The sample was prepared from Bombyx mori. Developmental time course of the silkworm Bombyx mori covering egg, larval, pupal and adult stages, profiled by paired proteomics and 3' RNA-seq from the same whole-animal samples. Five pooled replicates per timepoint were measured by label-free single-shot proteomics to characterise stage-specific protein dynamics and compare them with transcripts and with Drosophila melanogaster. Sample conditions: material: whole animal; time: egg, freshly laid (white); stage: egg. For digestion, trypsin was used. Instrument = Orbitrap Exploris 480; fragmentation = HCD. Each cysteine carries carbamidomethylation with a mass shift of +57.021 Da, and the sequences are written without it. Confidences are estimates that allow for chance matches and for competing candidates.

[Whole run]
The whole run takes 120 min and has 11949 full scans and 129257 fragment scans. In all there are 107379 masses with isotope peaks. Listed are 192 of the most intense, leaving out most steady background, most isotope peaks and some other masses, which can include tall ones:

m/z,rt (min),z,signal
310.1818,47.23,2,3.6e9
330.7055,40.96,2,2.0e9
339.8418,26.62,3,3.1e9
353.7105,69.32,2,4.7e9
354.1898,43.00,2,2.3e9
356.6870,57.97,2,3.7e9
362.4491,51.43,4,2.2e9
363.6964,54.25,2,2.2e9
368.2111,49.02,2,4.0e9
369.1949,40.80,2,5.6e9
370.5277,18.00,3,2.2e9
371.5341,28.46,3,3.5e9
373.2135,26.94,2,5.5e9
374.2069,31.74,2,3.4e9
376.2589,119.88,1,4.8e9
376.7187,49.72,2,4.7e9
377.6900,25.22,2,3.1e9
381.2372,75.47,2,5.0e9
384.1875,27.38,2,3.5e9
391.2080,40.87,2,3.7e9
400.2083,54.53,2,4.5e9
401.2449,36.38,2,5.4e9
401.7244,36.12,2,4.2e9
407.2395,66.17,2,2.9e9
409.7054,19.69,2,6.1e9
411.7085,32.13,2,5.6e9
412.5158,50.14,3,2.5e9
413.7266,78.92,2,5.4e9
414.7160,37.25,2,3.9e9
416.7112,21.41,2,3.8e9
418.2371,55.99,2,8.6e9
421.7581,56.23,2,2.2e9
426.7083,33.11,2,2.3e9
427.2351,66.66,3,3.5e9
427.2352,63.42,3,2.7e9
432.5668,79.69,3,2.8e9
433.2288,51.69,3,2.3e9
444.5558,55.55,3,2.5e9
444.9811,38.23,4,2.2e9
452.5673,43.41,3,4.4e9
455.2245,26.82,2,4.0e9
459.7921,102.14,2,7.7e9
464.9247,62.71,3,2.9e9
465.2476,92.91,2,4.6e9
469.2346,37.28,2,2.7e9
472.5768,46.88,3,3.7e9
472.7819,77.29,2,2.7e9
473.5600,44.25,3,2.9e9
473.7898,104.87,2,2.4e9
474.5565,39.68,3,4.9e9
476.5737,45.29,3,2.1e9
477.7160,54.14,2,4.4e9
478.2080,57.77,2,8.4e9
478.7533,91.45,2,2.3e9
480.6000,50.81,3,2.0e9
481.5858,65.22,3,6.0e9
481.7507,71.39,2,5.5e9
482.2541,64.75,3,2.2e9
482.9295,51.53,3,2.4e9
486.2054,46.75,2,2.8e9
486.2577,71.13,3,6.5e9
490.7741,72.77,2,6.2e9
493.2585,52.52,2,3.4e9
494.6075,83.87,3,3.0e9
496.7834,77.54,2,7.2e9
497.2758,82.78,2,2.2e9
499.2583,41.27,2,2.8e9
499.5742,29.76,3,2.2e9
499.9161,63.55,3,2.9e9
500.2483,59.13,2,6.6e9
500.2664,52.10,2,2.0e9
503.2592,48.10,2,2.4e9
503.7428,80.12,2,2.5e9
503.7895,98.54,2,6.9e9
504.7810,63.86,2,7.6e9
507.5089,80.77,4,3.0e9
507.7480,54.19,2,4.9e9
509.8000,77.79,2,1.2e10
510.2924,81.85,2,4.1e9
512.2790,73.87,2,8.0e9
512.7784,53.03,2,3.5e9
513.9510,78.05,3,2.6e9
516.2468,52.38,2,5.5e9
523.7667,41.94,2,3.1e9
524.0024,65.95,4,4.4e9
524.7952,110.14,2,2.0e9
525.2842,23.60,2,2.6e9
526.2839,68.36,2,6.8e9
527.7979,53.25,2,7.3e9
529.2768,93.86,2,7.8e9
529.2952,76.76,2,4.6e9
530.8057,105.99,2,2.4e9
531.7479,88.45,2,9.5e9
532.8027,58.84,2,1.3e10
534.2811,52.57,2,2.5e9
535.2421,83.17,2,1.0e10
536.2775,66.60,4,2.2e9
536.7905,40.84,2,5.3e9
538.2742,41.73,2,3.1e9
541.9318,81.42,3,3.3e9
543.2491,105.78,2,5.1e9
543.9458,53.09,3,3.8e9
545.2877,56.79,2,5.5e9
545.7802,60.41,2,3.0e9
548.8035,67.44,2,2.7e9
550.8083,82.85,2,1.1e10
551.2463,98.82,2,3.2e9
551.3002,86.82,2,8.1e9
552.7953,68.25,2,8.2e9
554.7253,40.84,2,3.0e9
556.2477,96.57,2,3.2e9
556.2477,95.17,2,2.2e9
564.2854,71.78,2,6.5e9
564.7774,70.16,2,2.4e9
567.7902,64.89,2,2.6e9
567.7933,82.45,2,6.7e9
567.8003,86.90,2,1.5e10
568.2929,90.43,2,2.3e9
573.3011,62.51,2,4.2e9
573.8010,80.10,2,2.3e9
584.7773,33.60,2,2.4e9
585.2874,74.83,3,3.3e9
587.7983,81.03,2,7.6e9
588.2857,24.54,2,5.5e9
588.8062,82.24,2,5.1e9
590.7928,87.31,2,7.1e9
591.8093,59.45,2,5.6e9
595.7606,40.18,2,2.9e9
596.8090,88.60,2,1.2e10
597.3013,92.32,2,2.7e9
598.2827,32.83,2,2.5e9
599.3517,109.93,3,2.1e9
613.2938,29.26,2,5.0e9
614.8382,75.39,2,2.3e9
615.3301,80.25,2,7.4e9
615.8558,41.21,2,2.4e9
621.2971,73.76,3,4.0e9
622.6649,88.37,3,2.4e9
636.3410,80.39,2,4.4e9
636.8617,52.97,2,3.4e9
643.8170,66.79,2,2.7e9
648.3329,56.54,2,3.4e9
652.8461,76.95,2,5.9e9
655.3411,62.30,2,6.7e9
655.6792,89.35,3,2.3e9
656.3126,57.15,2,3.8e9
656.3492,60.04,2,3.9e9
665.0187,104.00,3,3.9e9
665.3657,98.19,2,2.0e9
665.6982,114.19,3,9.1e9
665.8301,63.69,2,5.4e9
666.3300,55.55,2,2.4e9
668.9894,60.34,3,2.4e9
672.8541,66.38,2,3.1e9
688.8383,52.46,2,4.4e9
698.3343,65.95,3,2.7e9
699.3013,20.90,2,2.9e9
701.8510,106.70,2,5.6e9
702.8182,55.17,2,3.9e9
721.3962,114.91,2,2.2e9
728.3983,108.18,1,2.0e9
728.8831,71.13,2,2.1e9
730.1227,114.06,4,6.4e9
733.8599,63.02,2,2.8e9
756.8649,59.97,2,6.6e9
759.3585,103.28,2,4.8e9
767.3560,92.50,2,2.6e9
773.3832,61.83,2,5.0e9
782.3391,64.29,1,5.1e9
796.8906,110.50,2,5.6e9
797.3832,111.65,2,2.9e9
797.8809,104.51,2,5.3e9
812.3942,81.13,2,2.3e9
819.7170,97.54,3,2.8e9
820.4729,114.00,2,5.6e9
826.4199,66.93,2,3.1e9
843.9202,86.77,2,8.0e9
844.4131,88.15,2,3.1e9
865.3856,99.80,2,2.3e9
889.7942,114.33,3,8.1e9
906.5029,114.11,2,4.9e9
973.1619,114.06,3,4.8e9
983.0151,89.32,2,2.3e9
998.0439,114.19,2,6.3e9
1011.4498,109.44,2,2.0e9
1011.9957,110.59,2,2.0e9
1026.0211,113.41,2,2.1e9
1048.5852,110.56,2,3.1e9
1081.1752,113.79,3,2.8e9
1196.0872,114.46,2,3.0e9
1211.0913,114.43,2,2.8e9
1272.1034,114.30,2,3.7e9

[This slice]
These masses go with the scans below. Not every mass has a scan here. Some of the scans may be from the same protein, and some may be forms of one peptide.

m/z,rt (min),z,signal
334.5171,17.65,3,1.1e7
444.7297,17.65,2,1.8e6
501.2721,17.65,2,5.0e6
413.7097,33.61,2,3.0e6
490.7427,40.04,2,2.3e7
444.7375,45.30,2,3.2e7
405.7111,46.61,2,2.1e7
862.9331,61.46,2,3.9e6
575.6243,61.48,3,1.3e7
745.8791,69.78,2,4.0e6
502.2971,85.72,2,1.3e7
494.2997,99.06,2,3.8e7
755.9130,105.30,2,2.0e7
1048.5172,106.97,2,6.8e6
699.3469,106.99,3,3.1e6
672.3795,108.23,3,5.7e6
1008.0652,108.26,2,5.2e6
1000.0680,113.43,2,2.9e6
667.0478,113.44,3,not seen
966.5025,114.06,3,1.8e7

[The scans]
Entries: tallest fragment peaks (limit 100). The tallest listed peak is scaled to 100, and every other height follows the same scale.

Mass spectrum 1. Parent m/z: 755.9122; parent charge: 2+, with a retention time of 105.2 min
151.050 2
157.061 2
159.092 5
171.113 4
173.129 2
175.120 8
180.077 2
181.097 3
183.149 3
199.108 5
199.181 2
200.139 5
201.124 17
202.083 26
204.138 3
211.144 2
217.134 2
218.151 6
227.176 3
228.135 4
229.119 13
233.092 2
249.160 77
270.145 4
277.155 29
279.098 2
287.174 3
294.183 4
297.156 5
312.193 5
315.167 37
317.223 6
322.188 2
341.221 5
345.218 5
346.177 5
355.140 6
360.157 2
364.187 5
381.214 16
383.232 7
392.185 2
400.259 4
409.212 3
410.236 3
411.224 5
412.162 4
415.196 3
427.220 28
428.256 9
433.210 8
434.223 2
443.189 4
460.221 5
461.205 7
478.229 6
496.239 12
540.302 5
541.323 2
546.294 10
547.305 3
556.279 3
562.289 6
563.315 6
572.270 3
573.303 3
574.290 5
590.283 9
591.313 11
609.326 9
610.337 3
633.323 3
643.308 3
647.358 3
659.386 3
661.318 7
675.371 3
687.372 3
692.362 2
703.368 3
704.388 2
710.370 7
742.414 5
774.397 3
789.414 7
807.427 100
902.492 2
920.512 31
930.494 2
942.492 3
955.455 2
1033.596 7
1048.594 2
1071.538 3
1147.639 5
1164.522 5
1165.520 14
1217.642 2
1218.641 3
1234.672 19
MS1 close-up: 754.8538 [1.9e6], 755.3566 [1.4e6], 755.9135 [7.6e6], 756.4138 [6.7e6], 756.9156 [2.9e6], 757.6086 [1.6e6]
Candidates, best first: {"YLSNLLPTLDYAK": "99%"}
Protein: Trifunctional enzyme subunit alpha, mitochondrial (692820, Q2F686)
Annotated peaks: y7 = 807.427, a2 = 249.160, LSN internal = 315.167, y8 = 920.512, b2 = 277.155, PTLD internal = 427.220, SN internal = 202.083, y11 = 1234.672, y2-NH3 = 201.124, y3 = 381.214, LD internal = 229.119, y4 = 496.239, b5 = 591.313, PTLDY internal = 590.283, y5 = 609.326, y9 = 1033.596, y6 = 710.370, b4-NH3 = 461.205, y7-H2O = 789.414, PTLDYA internal = 661.318, b4 = 478.229, y2 = 218.151, PT internal = 199.108, y2-H2O = 200.139, b5-NH3 = 574.290, b3 = 364.187, y10 = 1147.639, b3-H2O = 346.177, LSN-H2O internal = 297.156, b4-H2O = 460.221, LPT internal = 312.193, NLL internal = 341.221, LPT-H2O internal = 294.183, NL internal = 228.135, PT-CO internal = 171.113, PT-H2O internal = 181.097, LL internal = 227.176, b5-H2O = 573.303, LP-CO internal = 183.149, b6-NH3 = 687.372, y11-NH3 13C = 1218.641, LL-CO internal = 199.181, DY internal = 279.098, LDY internal = 392.185, LP internal = 211.144, y11-NH3 = 1217.642, y6-H2O = 692.362, b8 = 902.492

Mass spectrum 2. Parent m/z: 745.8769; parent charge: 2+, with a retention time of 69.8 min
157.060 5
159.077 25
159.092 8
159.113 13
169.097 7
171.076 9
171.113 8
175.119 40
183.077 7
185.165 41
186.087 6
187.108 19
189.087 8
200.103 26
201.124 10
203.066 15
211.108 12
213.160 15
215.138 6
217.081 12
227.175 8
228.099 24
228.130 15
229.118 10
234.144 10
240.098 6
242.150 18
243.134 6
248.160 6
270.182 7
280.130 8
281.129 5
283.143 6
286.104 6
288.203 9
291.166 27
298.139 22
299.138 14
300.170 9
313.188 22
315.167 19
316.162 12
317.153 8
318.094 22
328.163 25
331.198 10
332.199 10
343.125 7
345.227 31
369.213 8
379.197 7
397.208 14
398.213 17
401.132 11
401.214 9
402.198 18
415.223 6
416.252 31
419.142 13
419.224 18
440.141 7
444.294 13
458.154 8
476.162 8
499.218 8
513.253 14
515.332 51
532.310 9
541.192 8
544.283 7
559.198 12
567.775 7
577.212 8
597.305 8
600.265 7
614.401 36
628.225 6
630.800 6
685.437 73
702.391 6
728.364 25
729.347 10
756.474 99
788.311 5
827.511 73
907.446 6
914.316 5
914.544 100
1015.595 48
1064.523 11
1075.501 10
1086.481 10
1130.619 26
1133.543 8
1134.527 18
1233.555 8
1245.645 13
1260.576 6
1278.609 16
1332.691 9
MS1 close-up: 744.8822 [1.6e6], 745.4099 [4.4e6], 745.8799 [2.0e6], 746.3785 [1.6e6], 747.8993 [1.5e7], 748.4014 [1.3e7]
Candidates, best first: {"GTSDDTSAAAVAVGLR": "99%"}
Protein: Trifunctional enzyme subunit alpha, mitochondrial (692820, Q2F686)
Annotated peaks: y10 = 914.544, y8 = 756.474, y7 = 685.437, y9 = 827.511, y5 = 515.332, y11 = 1015.595, y1 = 175.119, y6 = 614.401, y3 = 345.227, y12 = 1130.619, b2 = 159.077, b3-H2O = 228.099, SDD internal = 318.094, AAAV internal = 313.188, AAV internal = 242.150, SD internal = 203.066, TSDD internal = 419.142, y4 = 444.294, y13 = 1245.645, DT internal = 217.081, b6-H2O = 559.198, TS-H2O internal = 171.076, y2 = 288.203, AV internal = 171.113, TS internal = 189.087, b5-H2O = 458.154, b5 = 476.162, b6 = 577.212, b4-H2O = 343.125, VAV internal = 270.182, b9-H2O = 788.311

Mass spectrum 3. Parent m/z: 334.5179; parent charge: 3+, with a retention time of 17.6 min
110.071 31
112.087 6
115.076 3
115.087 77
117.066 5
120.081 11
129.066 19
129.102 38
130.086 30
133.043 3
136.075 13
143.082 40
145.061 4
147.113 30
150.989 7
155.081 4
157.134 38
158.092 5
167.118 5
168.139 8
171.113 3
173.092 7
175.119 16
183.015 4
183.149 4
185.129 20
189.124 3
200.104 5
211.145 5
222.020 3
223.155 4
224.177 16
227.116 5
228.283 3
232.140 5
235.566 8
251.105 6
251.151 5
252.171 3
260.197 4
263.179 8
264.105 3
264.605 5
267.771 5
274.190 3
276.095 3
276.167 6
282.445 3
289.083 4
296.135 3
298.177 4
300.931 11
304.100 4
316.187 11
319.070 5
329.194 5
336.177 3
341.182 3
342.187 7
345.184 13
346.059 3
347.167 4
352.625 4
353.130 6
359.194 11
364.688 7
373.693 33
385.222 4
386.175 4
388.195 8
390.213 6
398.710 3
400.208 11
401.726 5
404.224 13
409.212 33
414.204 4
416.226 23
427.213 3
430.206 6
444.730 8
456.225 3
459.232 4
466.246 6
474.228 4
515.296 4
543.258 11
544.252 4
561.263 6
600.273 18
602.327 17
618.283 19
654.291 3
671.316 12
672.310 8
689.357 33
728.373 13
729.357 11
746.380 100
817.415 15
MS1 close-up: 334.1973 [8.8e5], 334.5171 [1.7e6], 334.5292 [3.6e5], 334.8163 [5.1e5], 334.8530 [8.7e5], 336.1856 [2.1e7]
Candidates, best first: {"IAAGSSRPDK": "99%"}
Protein: Trifunctional enzyme subunit alpha, mitochondrial (692820, Q2F686)
Annotated peaks: y7 = 746.380, y1-H2O = 129.102, a2 = 157.134, y8^2 = 409.212, y6 = 689.357, y7^2 = 373.693, y1 = 147.113, y1-NH3 = 130.086, b2 = 185.129, y5 = 602.327, y8 = 817.415, y7-H2O = 728.373, y6^2 = 345.184, y3 = 359.194, y8-H2O^2 = 400.208, y7-NH3 = 729.357, y9^2 = 444.730, GSSR internal = 388.195, y7-H2O^2 = 364.688, Imm-R-NH3 = 112.087, AAG internal = 200.104, b2-H2O = 167.118, y4 = 515.296, y6-H2O^2 = 336.177, y3-H2O = 341.182

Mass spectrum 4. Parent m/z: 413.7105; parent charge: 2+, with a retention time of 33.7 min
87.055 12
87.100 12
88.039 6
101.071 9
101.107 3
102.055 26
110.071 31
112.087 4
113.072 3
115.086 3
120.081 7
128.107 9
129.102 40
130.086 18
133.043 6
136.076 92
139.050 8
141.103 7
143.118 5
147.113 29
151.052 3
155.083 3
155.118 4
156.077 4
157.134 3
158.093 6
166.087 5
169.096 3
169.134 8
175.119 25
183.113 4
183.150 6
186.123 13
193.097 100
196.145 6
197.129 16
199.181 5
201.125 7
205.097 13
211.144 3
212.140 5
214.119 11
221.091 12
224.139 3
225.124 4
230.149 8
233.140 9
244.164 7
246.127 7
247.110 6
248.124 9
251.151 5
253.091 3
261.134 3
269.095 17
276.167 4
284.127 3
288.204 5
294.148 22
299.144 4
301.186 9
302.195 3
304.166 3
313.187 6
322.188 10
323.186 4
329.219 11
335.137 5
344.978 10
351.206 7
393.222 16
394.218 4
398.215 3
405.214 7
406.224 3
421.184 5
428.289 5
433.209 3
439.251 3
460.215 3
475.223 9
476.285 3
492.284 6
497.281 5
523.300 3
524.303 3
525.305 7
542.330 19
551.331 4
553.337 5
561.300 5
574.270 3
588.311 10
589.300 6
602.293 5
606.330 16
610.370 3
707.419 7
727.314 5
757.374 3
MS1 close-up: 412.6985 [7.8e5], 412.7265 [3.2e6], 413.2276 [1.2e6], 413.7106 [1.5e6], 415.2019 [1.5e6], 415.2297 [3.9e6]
Candidates, best first: {"GYNVVM[Oxidation]K": "99%"}
Protein: Trifunctional enzyme subunit alpha, mitochondrial (692820, Q2F686)
Annotated peaks: a2 = 193.097, Imm-Y = 136.076, y1-H2O = 129.102, y1 = 147.113, y2 = 294.148, y5-CH4SO = 542.330, y1-NH3 = 130.086, y3 = 393.222, y5 = 606.330, b2 = 221.091, Imm-N = 87.055, y3-CH4SO = 329.219, y2-CH4SO = 230.149, NVV internal = 313.187, y4 = 492.284, y5-NH3 = 589.300, y4-CH4SO = 428.289, b3 = 335.137, Imm-K = 101.107

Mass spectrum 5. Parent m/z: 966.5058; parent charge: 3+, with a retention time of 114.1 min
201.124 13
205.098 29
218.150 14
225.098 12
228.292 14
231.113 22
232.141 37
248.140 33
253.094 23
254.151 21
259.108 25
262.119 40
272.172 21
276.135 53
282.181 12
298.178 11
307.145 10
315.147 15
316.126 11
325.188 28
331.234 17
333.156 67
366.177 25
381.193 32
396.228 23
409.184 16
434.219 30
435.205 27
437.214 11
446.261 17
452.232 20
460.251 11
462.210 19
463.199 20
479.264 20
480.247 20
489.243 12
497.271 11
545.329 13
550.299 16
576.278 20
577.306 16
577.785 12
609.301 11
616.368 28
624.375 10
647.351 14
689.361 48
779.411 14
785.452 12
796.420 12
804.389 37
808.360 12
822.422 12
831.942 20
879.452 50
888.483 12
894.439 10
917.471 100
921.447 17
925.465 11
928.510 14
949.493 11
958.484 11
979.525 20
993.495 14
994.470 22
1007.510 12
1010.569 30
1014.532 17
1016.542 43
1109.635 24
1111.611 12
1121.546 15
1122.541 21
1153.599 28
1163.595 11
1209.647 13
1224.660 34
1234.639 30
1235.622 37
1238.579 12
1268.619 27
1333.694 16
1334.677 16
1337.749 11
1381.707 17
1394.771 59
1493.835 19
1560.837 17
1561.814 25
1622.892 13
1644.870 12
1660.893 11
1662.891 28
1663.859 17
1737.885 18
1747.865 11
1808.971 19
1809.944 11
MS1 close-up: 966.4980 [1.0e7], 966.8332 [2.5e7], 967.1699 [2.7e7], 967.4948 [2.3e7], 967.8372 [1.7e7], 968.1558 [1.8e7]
Candidates, best first: {"QFGFPVGAATLADEVGIDVGSHIAVDLAK": "98%"}
Protein: Trifunctional enzyme subunit alpha, mitochondrial (692820, Q2F686)
Annotated peaks: b3 = 333.156, y14 = 1394.771, b2 = 276.135, y12 = 1224.660, a2 = 248.140, y10 = 1010.569, y6 = 616.368, PVGA internal = 325.188, b2-NH3 = 259.108, y11 = 1109.635, PVG internal = 254.151, b4-NH3 = 463.199, b4-H2O = 462.210, y15 = 1493.835, y17 = 1737.885, y3 = 331.234, y4 = 446.261, b3-H2O = 315.147, y2 = 218.150, y5 = 545.329, y25^2 = 1209.647, y16 = 1622.892, y2-NH3 = 201.124, b3-NH3 = 316.126, y13 = 1337.749, b10-H2O = 958.484, y10-NH3^2 = 497.271

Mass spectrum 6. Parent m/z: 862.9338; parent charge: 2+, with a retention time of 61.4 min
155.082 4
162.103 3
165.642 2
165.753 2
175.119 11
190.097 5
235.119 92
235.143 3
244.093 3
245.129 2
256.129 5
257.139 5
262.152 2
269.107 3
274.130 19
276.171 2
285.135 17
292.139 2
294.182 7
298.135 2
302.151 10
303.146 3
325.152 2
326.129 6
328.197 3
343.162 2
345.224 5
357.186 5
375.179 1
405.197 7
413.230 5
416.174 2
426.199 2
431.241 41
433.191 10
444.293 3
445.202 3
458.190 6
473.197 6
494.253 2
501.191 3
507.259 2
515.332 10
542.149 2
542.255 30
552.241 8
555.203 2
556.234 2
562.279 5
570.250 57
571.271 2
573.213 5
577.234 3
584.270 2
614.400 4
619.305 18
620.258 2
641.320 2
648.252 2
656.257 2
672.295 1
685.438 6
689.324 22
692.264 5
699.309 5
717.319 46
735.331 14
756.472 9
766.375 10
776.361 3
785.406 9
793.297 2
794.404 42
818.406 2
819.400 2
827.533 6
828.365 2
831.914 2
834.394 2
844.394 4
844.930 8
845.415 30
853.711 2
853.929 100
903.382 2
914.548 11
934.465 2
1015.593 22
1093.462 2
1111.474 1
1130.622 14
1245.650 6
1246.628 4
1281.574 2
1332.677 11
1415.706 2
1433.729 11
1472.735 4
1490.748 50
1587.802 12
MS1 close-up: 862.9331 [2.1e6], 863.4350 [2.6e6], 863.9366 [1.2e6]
Relative to scan 2, this peptide measures about 234.11 Da heavier. Recurring here: that scan's y5, y6, y7, y8, y10, y11, y12 and y13.
Candidates, best first: {"HPGTSDDTSAAAVAVGLR": "99%"}
Protein: Trifunctional enzyme subunit alpha, mitochondrial (692820, Q2F686)
Annotated peaks: precursor-H2O^2 = 853.929, b2 = 235.119, y16 = 1490.748, y17^2 = 794.404, y11 = 1015.593, b3-H2O = 274.130, y12 = 1130.622, y17 = 1587.802, y14 = 1332.677, y1 = 175.119, y15 = 1433.729, y10 = 914.548, y5 = 515.332, y8 = 756.472, y17-H2O^2 = 785.406, y7 = 685.438, y13 = 1245.650, PGTSD internal = 458.190, PGTSDD internal = 573.213, y3 = 345.224, b7-H2O = 692.264, PGT internal = 256.129, PG internal = 155.082, y6 = 614.400, y16-H2O = 1472.735, y4 = 444.293, b6-H2O = 577.234, y3-NH3 = 328.197, b3 = 292.139, b12^2 = 556.234, PGTS internal = 343.162, b14 = 1281.574, y15-H2O = 1415.706, b12-H2O = 1093.462, b4-H2O = 375.179, b12 = 1111.474

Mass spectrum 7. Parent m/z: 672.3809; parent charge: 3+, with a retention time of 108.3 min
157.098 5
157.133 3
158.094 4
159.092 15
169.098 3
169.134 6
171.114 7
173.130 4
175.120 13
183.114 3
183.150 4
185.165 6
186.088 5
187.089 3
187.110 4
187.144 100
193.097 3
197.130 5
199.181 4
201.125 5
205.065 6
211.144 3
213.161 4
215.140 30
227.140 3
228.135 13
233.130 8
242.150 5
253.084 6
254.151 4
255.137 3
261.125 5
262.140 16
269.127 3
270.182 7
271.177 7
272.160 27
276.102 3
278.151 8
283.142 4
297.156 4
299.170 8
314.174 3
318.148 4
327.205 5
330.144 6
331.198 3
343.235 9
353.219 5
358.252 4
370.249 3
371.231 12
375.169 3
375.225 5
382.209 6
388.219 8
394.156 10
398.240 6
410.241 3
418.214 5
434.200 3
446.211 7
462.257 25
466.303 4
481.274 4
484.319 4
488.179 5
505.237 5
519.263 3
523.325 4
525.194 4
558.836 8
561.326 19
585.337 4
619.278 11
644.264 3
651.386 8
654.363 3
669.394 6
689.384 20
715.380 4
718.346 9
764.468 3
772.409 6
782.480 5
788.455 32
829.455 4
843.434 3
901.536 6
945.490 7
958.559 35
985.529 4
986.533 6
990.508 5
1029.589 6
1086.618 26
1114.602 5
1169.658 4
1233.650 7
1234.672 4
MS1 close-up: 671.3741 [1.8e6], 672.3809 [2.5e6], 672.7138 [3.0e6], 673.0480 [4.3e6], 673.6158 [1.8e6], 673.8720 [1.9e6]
Candidates, best first: {"TIGVLGAGLM[Oxidation]GAGIVQVSIDK": "99%"}
Protein: Trifunctional enzyme subunit alpha, mitochondrial (692820, Q2F686)
Annotated peaks: a2 = 187.144, y9 = 958.559, y7 = 788.455, b2 = 215.140, b3 = 272.160, y11 = 1086.618, y4 = 462.257, y6 = 689.384, y5 = 561.326, y2 = 262.140, VQ internal = 228.135, b4 = 371.231, a4 = 343.235, LGAG internal = 299.170, b8-H2O = 651.386, y12 = 1233.650, IGV internal = 270.182, IG internal = 171.114, y8 = 901.536, b8 = 669.394, VL-CO internal = 185.165, GIVQ internal = 398.240, b11 = 986.533, M[Oxidation]G internal = 205.065, y10 = 1029.589, SI internal = 201.125, b4-H2O = 353.219, GAG internal = 186.088, GV internal = 157.098, LM[Oxidation] internal = 261.125, y3 = 375.225, LGA internal = 242.150, b13 = 1114.602, VQV internal = 327.205, b9 = 782.480, b2-H2O = 197.130, b5-H2O = 466.303, VL internal = 213.161, b3-H2O = 254.151, VS internal = 187.110, GLM[Oxidation] internal = 318.148, SI-CO internal = 173.130, b6-H2O = 523.325, y12-CH4SO = 1169.658, b5 = 484.319, M[Oxidation]GA internal = 276.102, GLM[Oxidation]G internal = 375.169, VS-H2O internal = 169.098, SI-H2O internal = 183.114, b9-H2O = 764.468

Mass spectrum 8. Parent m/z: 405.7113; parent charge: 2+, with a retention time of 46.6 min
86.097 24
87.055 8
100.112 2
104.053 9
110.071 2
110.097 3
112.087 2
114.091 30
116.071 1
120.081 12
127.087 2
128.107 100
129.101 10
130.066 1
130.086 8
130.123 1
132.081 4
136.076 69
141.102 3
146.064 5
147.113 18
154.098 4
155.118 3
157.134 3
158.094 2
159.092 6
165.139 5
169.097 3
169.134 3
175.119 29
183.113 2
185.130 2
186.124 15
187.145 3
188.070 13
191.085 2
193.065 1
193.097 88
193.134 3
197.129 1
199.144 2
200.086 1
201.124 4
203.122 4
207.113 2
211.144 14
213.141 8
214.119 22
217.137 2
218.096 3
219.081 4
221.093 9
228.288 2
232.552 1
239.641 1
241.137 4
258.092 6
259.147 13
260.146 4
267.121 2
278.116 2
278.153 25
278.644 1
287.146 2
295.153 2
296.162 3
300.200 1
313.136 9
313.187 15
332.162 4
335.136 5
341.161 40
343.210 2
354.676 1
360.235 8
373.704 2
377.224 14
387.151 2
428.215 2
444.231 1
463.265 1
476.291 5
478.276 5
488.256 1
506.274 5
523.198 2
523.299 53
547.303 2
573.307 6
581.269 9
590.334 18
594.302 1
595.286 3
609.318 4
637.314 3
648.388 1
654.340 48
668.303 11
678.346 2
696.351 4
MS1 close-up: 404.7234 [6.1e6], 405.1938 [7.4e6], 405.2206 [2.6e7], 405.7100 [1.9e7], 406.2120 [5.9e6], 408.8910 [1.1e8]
Relative to scan 4, the neutral mass is about 16.00 Da lighter. The peaks in common include scan 4's b2, b3 and y1. Shifted by that mass: that scan's y2 to 278.153, y3 to 377.224, y4 to 476.291, y5 to 590.334.
Candidates, best first: {"GYNVVMK": "98%"}
Protein: Trifunctional enzyme subunit alpha, mitochondrial (692820, Q2F686)
Annotated peaks: a2 = 193.097, Imm-Y = 136.076, y2 = 278.153, y5 = 590.334, y1 = 147.113, NVV internal = 313.187, y3 = 377.224, b2 = 221.093, Imm-M = 104.053, y1-NH3 = 130.086, Imm-N = 87.055, y5-NH3 = 573.307, y4 = 476.291, b3 = 335.136, y2-H2O = 260.146, NVVM internal = 444.231

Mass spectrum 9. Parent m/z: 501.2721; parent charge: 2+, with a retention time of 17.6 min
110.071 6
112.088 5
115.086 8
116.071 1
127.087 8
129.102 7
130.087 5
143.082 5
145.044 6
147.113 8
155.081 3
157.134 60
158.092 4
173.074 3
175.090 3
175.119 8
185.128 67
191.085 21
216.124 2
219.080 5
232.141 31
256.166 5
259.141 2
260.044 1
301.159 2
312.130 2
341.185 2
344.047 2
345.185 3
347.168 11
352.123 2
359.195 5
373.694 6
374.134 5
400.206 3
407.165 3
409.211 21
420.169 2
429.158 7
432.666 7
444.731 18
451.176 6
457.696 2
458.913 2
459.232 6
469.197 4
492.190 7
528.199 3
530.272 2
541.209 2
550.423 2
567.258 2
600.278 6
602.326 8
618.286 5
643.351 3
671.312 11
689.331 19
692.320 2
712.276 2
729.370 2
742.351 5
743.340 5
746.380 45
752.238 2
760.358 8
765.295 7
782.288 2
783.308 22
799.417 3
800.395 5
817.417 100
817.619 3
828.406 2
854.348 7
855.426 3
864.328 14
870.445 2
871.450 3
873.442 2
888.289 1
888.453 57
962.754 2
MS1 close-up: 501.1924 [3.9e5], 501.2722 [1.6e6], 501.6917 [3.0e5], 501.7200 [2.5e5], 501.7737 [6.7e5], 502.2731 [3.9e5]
Same neutral mass as scan 3, at another charge and at about the same time. Shared peaks include that scan's y3, y5, y6^2, y7, y7^2, y8, y8^2 and y9^2.
Candidates, best first: {"IAAGSSRPDK": "99%"}
Protein: Trifunctional enzyme subunit alpha, mitochondrial (692820, Q2F686)
Annotated peaks: y8 = 817.417, b2 = 185.128, a2 = 157.134, y9 = 888.453, y7 = 746.380, y8^2 = 409.211, y9^2 = 444.731, y1 = 147.113, y5 = 602.326, AA-CO internal = 115.086, y1-H2O = 129.102, y7^2 = 373.694, AA internal = 143.082, y3 = 359.195, y8-NH3 = 800.395, b3 = 256.166, y1-NH3 = 130.087, Imm-R-NH3 = 112.088, b7 = 643.351, y6^2 = 345.185, y8-H2O^2 = 400.206, b9 = 855.426, y9-H2O = 870.445, y3-H2O = 341.185

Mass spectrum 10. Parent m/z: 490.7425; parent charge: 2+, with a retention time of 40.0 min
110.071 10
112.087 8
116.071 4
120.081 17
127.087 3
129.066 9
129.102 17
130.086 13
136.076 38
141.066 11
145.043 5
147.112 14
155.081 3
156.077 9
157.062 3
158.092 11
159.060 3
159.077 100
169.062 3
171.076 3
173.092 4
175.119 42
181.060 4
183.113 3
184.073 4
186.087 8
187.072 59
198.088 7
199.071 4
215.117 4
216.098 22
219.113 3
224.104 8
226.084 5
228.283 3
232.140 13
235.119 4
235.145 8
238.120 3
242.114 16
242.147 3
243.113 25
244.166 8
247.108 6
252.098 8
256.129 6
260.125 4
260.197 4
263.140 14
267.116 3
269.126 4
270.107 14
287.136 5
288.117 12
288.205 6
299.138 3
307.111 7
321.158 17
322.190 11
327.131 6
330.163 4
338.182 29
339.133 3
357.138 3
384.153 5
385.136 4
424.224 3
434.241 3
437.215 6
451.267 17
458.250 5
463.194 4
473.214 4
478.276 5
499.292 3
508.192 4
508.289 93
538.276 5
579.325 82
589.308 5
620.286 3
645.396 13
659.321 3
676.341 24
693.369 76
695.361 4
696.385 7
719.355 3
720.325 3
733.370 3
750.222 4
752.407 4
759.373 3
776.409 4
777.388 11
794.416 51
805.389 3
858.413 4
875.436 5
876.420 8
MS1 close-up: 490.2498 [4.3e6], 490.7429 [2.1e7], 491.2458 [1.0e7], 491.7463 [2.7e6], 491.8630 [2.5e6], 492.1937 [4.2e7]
Candidates, best first: {"DATNAGLYR": "99%"}
Protein: Trifunctional enzyme subunit alpha, mitochondrial (692820, Q2F686)
Annotated peaks: a2 = 159.077, y4 = 508.289, y5 = 579.325, y6 = 693.369, b2 = 187.072, y7 = 794.416, y1 = 175.119, Imm-Y = 136.076, y2 = 338.182, y6-NH3 = 676.341, TN internal = 216.098, y2-NH3 = 321.158, y3 = 451.267, b3-H2O = 270.107, b3 = 288.117, y1-NH3 = 158.092, y7-NH3 = 777.388, AG internal = 129.066, NA internal = 186.087, Imm-R-NH3 = 112.087, TN-H2O internal = 198.088, ATN internal = 287.136, b4-H2O = 384.153, AT internal = 173.092, ATN-H2O internal = 269.126, a3 = 260.125, y7-H2O = 776.409, b4-NH3 = 385.136, b2-H2O = 169.062, y8-H2O^2 = 424.224, y3-NH3 = 434.241, AT-H2O internal = 155.081

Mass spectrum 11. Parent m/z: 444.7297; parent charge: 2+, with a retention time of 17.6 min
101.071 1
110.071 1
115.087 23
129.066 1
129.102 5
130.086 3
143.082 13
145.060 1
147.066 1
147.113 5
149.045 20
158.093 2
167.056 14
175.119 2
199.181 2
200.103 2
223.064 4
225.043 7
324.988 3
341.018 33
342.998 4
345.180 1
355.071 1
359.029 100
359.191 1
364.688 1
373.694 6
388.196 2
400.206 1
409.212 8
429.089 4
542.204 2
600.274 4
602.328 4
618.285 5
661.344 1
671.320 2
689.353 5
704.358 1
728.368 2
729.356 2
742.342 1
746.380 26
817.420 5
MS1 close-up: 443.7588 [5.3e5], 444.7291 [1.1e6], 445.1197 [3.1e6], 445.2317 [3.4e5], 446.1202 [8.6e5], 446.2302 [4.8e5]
Compared with scan 9, the neutral mass is about 113.08 Da lighter. The two peak together, so the shorter may have broken off the longer in the ion source. The peaks in common include scan 9's y1, y3, y5, y6^2, y7, y7^2, y8 and y8^2. Moved by the same mass: scan 9's b3 to 143.082 (b2 here), b9 to 742.342 (b8 here).
Candidates, best first: {"AAGSSRPDK": "99%"}
Protein: Trifunctional enzyme subunit alpha, mitochondrial (692820, Q2F686)
Annotated peaks: y7 = 746.380, a2 = 115.087, b2 = 143.082, y8^2 = 409.212, y7^2 = 373.694, y1-H2O = 129.102, y6 = 689.353, y1 = 147.113, y8 = 817.420, y5 = 602.328, y1-NH3 = 130.086, y7-H2O = 728.368, y7-NH3 = 729.356, b3 = 200.103, GSSR internal = 388.196, y8-H2O^2 = 400.206, y3 = 359.191, b8 = 742.342, y7-H2O^2 = 364.688, y6^2 = 345.180

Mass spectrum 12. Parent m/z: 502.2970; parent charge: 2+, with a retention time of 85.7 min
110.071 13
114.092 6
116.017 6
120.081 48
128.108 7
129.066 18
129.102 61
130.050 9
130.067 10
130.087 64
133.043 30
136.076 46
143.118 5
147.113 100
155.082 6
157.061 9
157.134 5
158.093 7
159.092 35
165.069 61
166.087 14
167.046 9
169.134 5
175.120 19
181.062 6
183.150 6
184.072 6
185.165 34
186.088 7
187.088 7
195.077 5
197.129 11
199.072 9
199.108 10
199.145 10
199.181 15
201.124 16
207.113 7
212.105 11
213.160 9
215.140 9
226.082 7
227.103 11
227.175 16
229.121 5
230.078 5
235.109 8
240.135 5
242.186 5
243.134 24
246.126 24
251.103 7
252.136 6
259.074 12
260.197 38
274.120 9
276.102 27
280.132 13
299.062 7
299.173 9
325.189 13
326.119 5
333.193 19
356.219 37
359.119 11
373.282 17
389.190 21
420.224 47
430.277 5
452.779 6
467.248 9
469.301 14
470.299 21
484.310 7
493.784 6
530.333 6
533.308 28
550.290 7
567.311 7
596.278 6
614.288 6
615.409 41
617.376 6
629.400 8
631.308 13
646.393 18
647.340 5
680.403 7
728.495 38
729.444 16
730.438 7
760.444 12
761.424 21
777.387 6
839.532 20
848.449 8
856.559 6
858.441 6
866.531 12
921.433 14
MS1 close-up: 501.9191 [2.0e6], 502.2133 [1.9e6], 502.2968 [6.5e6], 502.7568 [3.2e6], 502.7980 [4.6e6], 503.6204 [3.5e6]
Candidates, best first: {"M[Oxidation]QLLEIIK": "99%"}
Protein: Trifunctional enzyme subunit alpha, mitochondrial (692820, Q2F686)
Annotated peaks: y1 = 147.113, y1-NH3 = 130.087, y1-H2O = 129.102, y5 = 615.409, y2 = 260.197, y6 = 728.495, LLE internal = 356.219, b2 = 276.102, b3 = 389.190, precursor-CH4SO^2 = 470.299, y7-NH3 = 839.532, y3 = 373.282, LLEI internal = 469.301, b5 = 631.308, b3-CH4SO = 325.189, b2-NH3 = 259.074, b2-CH4SO = 212.105, b6-CH4SO = 680.403, y4-H2O = 484.310, b5-CH4SO = 567.311, b5-NH3 = 614.288, precursor-NH3^2 = 493.784, y7 = 856.559, y2-H2O = 242.186

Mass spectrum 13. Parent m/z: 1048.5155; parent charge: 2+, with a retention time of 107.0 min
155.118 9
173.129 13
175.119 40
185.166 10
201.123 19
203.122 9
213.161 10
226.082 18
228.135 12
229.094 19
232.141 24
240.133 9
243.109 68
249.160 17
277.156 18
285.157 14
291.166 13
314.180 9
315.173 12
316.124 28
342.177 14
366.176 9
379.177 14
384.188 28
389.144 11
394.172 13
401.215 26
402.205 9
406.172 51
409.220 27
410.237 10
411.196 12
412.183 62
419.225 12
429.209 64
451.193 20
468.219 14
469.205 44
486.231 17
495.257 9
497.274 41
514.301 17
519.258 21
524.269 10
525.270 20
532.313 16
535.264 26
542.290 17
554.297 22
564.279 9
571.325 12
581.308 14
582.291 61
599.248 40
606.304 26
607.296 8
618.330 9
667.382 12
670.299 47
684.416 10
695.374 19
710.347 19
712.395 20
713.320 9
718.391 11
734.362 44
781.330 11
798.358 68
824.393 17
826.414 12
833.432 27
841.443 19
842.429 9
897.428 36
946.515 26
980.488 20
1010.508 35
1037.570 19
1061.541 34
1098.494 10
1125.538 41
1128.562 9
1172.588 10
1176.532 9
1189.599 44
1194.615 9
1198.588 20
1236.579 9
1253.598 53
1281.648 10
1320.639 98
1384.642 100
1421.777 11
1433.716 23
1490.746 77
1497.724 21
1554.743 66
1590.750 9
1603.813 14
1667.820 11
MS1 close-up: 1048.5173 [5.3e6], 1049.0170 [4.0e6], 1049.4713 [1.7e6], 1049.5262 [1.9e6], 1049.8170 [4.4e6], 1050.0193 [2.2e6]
Candidates, best first: {"ISGGNLGIMQDLVQAGYM[Oxidation]GR": "99%"}
Protein: Trifunctional enzyme subunit alpha, mitochondrial (692820, Q2F686)
Annotated peaks: y12 = 1384.642, y12-CH4SO = 1320.639, y14-CH4SO = 1490.746, y7 = 798.358, y14 = 1554.743, b5 = 429.209, b5-NH3 = 412.183, b7-NH3 = 582.291, y11 = 1253.598, y6 = 670.299, y7-CH4SO = 734.362, y11-CH4SO = 1189.599, y10 = 1125.538, y1 = 175.119, y8 = 897.428, y9 = 1010.508, y10-CH4SO = 1061.541, SGGN internal = 316.124, y8-CH4SO = 833.432, y6-CH4SO = 606.304, a5 = 401.215, y5-CH4SO = 535.264, y9-CH4SO = 946.515, y2 = 232.141, y13-CH4SO = 1433.716, y13 = 1497.724, b8 = 712.395, b6-NH3 = 525.270, b8-NH3 = 695.374, b2 = 201.123, GGN internal = 229.094, b6 = 542.290, a6 = 514.301, y3 = 379.177, GNL internal = 285.157, b7-H2O = 581.308, GGNL internal = 342.177, a2 = 173.129, b9-NH3 = 826.414, b5-H2O = 411.196, y15 = 1667.820, y7-NH3 = 781.330, b13-NH3 = 1281.648, b3-H2O = 240.133, y11-NH3 = 1236.579

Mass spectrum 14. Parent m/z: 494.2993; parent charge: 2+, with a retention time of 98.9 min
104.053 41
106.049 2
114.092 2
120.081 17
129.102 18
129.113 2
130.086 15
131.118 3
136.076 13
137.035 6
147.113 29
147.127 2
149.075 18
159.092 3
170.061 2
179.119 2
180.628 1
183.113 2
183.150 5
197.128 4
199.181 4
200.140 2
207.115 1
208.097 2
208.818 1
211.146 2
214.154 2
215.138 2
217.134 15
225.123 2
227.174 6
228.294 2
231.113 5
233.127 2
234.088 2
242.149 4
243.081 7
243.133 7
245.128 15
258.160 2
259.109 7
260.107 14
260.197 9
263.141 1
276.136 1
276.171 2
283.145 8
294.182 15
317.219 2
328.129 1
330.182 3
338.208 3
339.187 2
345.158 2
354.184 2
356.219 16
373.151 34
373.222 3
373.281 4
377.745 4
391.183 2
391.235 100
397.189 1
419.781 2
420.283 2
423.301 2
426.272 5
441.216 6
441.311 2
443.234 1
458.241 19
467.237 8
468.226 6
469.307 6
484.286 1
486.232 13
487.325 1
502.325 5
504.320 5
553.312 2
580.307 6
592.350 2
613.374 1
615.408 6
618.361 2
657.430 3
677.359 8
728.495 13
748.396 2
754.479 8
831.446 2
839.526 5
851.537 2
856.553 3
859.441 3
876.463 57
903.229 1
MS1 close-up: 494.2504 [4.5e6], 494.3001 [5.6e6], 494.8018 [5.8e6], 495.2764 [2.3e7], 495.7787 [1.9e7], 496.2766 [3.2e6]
Against scan 12, the neutral mass is about 16.00 Da lighter. Shared peaks include that scan's y1, y2, y3, y5, y6 and y7. Shifted by that mass: that scan's b2 to 260.107.
Candidates, best first: {"MQLLEIIK": "99%"}
Protein: Trifunctional enzyme subunit alpha, mitochondrial (692820, Q2F686)
Annotated peaks: Imm-M = 104.053, y1 = 147.113, y1-H2O = 129.102, LLE internal = 356.219, y1-NH3 = 130.086, b2 = 260.107, y6 = 728.495, y2 = 260.197, b2-NH3 = 243.081, y5 = 615.408, LLEI internal = 469.307, y4 = 502.325, y7-NH3 = 839.526, y3 = 373.281, y7 = 856.553, LLE-H2O internal = 338.208

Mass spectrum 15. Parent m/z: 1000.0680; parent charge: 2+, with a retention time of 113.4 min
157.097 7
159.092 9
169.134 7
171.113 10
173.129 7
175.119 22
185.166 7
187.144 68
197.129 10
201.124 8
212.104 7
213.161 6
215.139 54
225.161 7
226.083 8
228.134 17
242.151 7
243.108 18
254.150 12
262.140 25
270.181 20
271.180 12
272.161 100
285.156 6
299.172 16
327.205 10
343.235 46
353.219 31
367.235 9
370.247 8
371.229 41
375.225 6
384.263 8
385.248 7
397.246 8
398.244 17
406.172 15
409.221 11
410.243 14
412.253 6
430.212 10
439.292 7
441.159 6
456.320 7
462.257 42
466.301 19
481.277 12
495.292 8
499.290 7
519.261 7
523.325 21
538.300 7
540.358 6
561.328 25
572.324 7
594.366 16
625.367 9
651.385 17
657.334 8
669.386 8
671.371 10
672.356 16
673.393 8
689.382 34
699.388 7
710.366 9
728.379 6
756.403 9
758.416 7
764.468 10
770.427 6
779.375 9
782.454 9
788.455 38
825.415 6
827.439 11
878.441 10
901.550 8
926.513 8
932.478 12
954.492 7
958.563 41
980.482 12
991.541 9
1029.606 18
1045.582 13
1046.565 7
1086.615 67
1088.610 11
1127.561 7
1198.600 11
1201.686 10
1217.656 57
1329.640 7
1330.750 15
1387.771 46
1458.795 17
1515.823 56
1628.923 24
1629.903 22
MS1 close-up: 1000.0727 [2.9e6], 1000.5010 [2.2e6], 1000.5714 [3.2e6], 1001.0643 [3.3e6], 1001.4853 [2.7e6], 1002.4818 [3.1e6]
Relative to scan 7, this peptide measures about 16.00 Da lighter. The peaks in common include that scan's y4, y5, y6, y7, y8, y9, y10 and y11. Moved by the same mass: that scan's y12 to 1217.656.
Candidates, best first: {"TIGVLGAGLMGAGIVQVSIDK": "99%"}
Protein: Trifunctional enzyme subunit alpha, mitochondrial (692820, Q2F686)
Annotated peaks: b3 = 272.161, a2 = 187.144, y11 = 1086.615, y12 = 1217.656, y16 = 1515.823, b2 = 215.139, y14 = 1387.771, a4 = 343.235, y4 = 462.257, b4 = 371.229, y9 = 958.563, y7 = 788.455, y6 = 689.382, b4-H2O = 353.219, y2 = 262.140, y5 = 561.328, y17 = 1628.923, b6-H2O = 523.325, IGV internal = 270.181, b5-H2O = 466.301, y10 = 1029.606, y15 = 1458.795, GIVQ internal = 398.244, b8-H2O = 651.385, VQ internal = 228.134, b7-H2O = 594.366, y6-NH3 = 672.356, LGAG internal = 299.172, y13 = 1330.750, b3-H2O = 254.150, b9-H2O = 764.468, VQV internal = 327.205, y6-H2O = 671.371, b2-H2O = 197.129, IG internal = 171.113, precursor-NH3^2 = 991.541, SI internal = 201.124, y8 = 901.550, b8 = 669.386, SI-CO internal = 173.129, GV internal = 157.097, LGA internal = 242.151, VL-CO internal = 185.166, y16^2 = 758.416, y3 = 375.225, VL internal = 213.161, y7-H2O = 770.427

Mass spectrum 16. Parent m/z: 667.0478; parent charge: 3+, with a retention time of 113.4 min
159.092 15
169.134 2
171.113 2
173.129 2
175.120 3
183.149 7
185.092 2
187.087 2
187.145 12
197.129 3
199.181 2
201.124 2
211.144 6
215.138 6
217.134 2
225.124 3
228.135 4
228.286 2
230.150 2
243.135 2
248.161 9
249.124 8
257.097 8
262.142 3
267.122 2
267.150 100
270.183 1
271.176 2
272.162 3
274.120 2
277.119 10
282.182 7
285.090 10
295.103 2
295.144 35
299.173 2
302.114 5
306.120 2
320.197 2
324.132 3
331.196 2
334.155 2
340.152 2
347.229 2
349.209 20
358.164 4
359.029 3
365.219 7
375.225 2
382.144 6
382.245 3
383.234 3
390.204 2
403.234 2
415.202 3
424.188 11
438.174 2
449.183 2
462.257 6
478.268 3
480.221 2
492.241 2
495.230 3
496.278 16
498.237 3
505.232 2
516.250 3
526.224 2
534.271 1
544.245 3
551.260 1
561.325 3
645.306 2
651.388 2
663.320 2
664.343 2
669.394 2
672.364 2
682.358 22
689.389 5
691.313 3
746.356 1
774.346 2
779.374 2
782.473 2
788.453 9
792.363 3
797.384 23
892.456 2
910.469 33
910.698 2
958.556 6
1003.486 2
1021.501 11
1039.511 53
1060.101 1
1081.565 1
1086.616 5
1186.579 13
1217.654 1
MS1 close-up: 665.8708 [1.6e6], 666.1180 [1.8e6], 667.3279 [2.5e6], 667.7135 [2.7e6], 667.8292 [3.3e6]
The same neutral mass as scan 15, at another charge and at about the same time. The peaks in common include scan 15's y3, y4, y5, y6, y7, y9, y11 and y12.
Candidates, best first: {"TIGVLGAGLMGAGIVQVSIDK": "90%"}
Protein: Trifunctional enzyme subunit alpha, mitochondrial (692820, Q2F686)
Annotated peaks: a2 = 187.145, y7 = 788.453, y4 = 462.257, y9 = 958.556, b2 = 215.138, y11 = 1086.616, y6 = 689.389, y5 = 561.325, b2-H2O = 197.129, y2 = 262.142, b3 = 272.162, b8 = 669.394, y6-NH3 = 672.364, b8-H2O = 651.388, b9 = 782.473, y3 = 375.225, y12 = 1217.654
Probable co-eluting peptide: FFELDWFTTK (2+), giving y2 = 248.161, b2 = 295.144, y3 = 349.209, b3 = 424.188, y4 = 496.278, y5 = 682.358, y6 = 797.384, y7 = 910.469, y8 = 1039.511, y9 = 1186.579

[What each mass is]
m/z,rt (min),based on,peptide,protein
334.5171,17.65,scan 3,IAAGSSRPDK,"Trifunctional enzyme subunit alpha, mitochondrial (Q2F686)"
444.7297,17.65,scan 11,AAGSSRPDK,"Trifunctional enzyme subunit alpha, mitochondrial (Q2F686)"
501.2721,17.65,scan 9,IAAGSSRPDK,"Trifunctional enzyme subunit alpha, mitochondrial (Q2F686)"
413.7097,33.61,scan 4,GYNVVM[Oxidation]K,"Trifunctional enzyme subunit alpha, mitochondrial (Q2F686)"
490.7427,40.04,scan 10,DATNAGLYR,"Trifunctional enzyme subunit alpha, mitochondrial (Q2F686)"
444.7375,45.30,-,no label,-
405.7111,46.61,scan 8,GYNVVMK,"Trifunctional enzyme subunit alpha, mitochondrial (Q2F686)"
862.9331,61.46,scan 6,HPGTSDDTSAAAVAVGLR,"Trifunctional enzyme subunit alpha, mitochondrial (Q2F686)"
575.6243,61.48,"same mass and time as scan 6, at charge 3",HPGTSDDTSAAAVAVGLR,"Trifunctional enzyme subunit alpha, mitochondrial (Q2F686)"
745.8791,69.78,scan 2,GTSDDTSAAAVAVGLR,"Trifunctional enzyme subunit alpha, mitochondrial (Q2F686)"
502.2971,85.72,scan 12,M[Oxidation]QLLEIIK,"Trifunctional enzyme subunit alpha, mitochondrial (Q2F686)"
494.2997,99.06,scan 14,MQLLEIIK,"Trifunctional enzyme subunit alpha, mitochondrial (Q2F686)"
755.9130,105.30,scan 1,YLSNLLPTLDYAK,"Trifunctional enzyme subunit alpha, mitochondrial (Q2F686)"
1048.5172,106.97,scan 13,ISGGNLGIMQDLVQAGYM[Oxidation]GR,"Trifunctional enzyme subunit alpha, mitochondrial (Q2F686)"
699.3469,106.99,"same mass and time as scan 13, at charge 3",ISGGNLGIMQDLVQAGYM[Oxidation]GR,"Trifunctional enzyme subunit alpha, mitochondrial (Q2F686)"
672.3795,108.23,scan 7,TIGVLGAGLM[Oxidation]GAGIVQVSIDK,"Trifunctional enzyme subunit alpha, mitochondrial (Q2F686)"
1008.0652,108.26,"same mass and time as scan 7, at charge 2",TIGVLGAGLM[Oxidation]GAGIVQVSIDK,"Trifunctional enzyme subunit alpha, mitochondrial (Q2F686)"
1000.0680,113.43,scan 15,TIGVLGAGLMGAGIVQVSIDK,"Trifunctional enzyme subunit alpha, mitochondrial (Q2F686)"
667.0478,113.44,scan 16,TIGVLGAGLMGAGIVQVSIDK,"Trifunctional enzyme subunit alpha, mitochondrial (Q2F686)"
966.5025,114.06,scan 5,QFGFPVGAATLADEVGIDVGSHIAVDLAK,"Trifunctional enzyme subunit alpha, mitochondrial (Q2F686)"

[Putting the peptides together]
- Scans 1, 2, 3, 4, 5, 6, 7, 8, 9, 10, 11, 12, 13, 14, 15 and 16: 11 peptides of Trifunctional enzyme subunit alpha, mitochondrial (692820, Q2F686). These scans cover residues 361-397, 423-435, 482-491, 504-529, 575-603 and 609-628 of its 762 residues.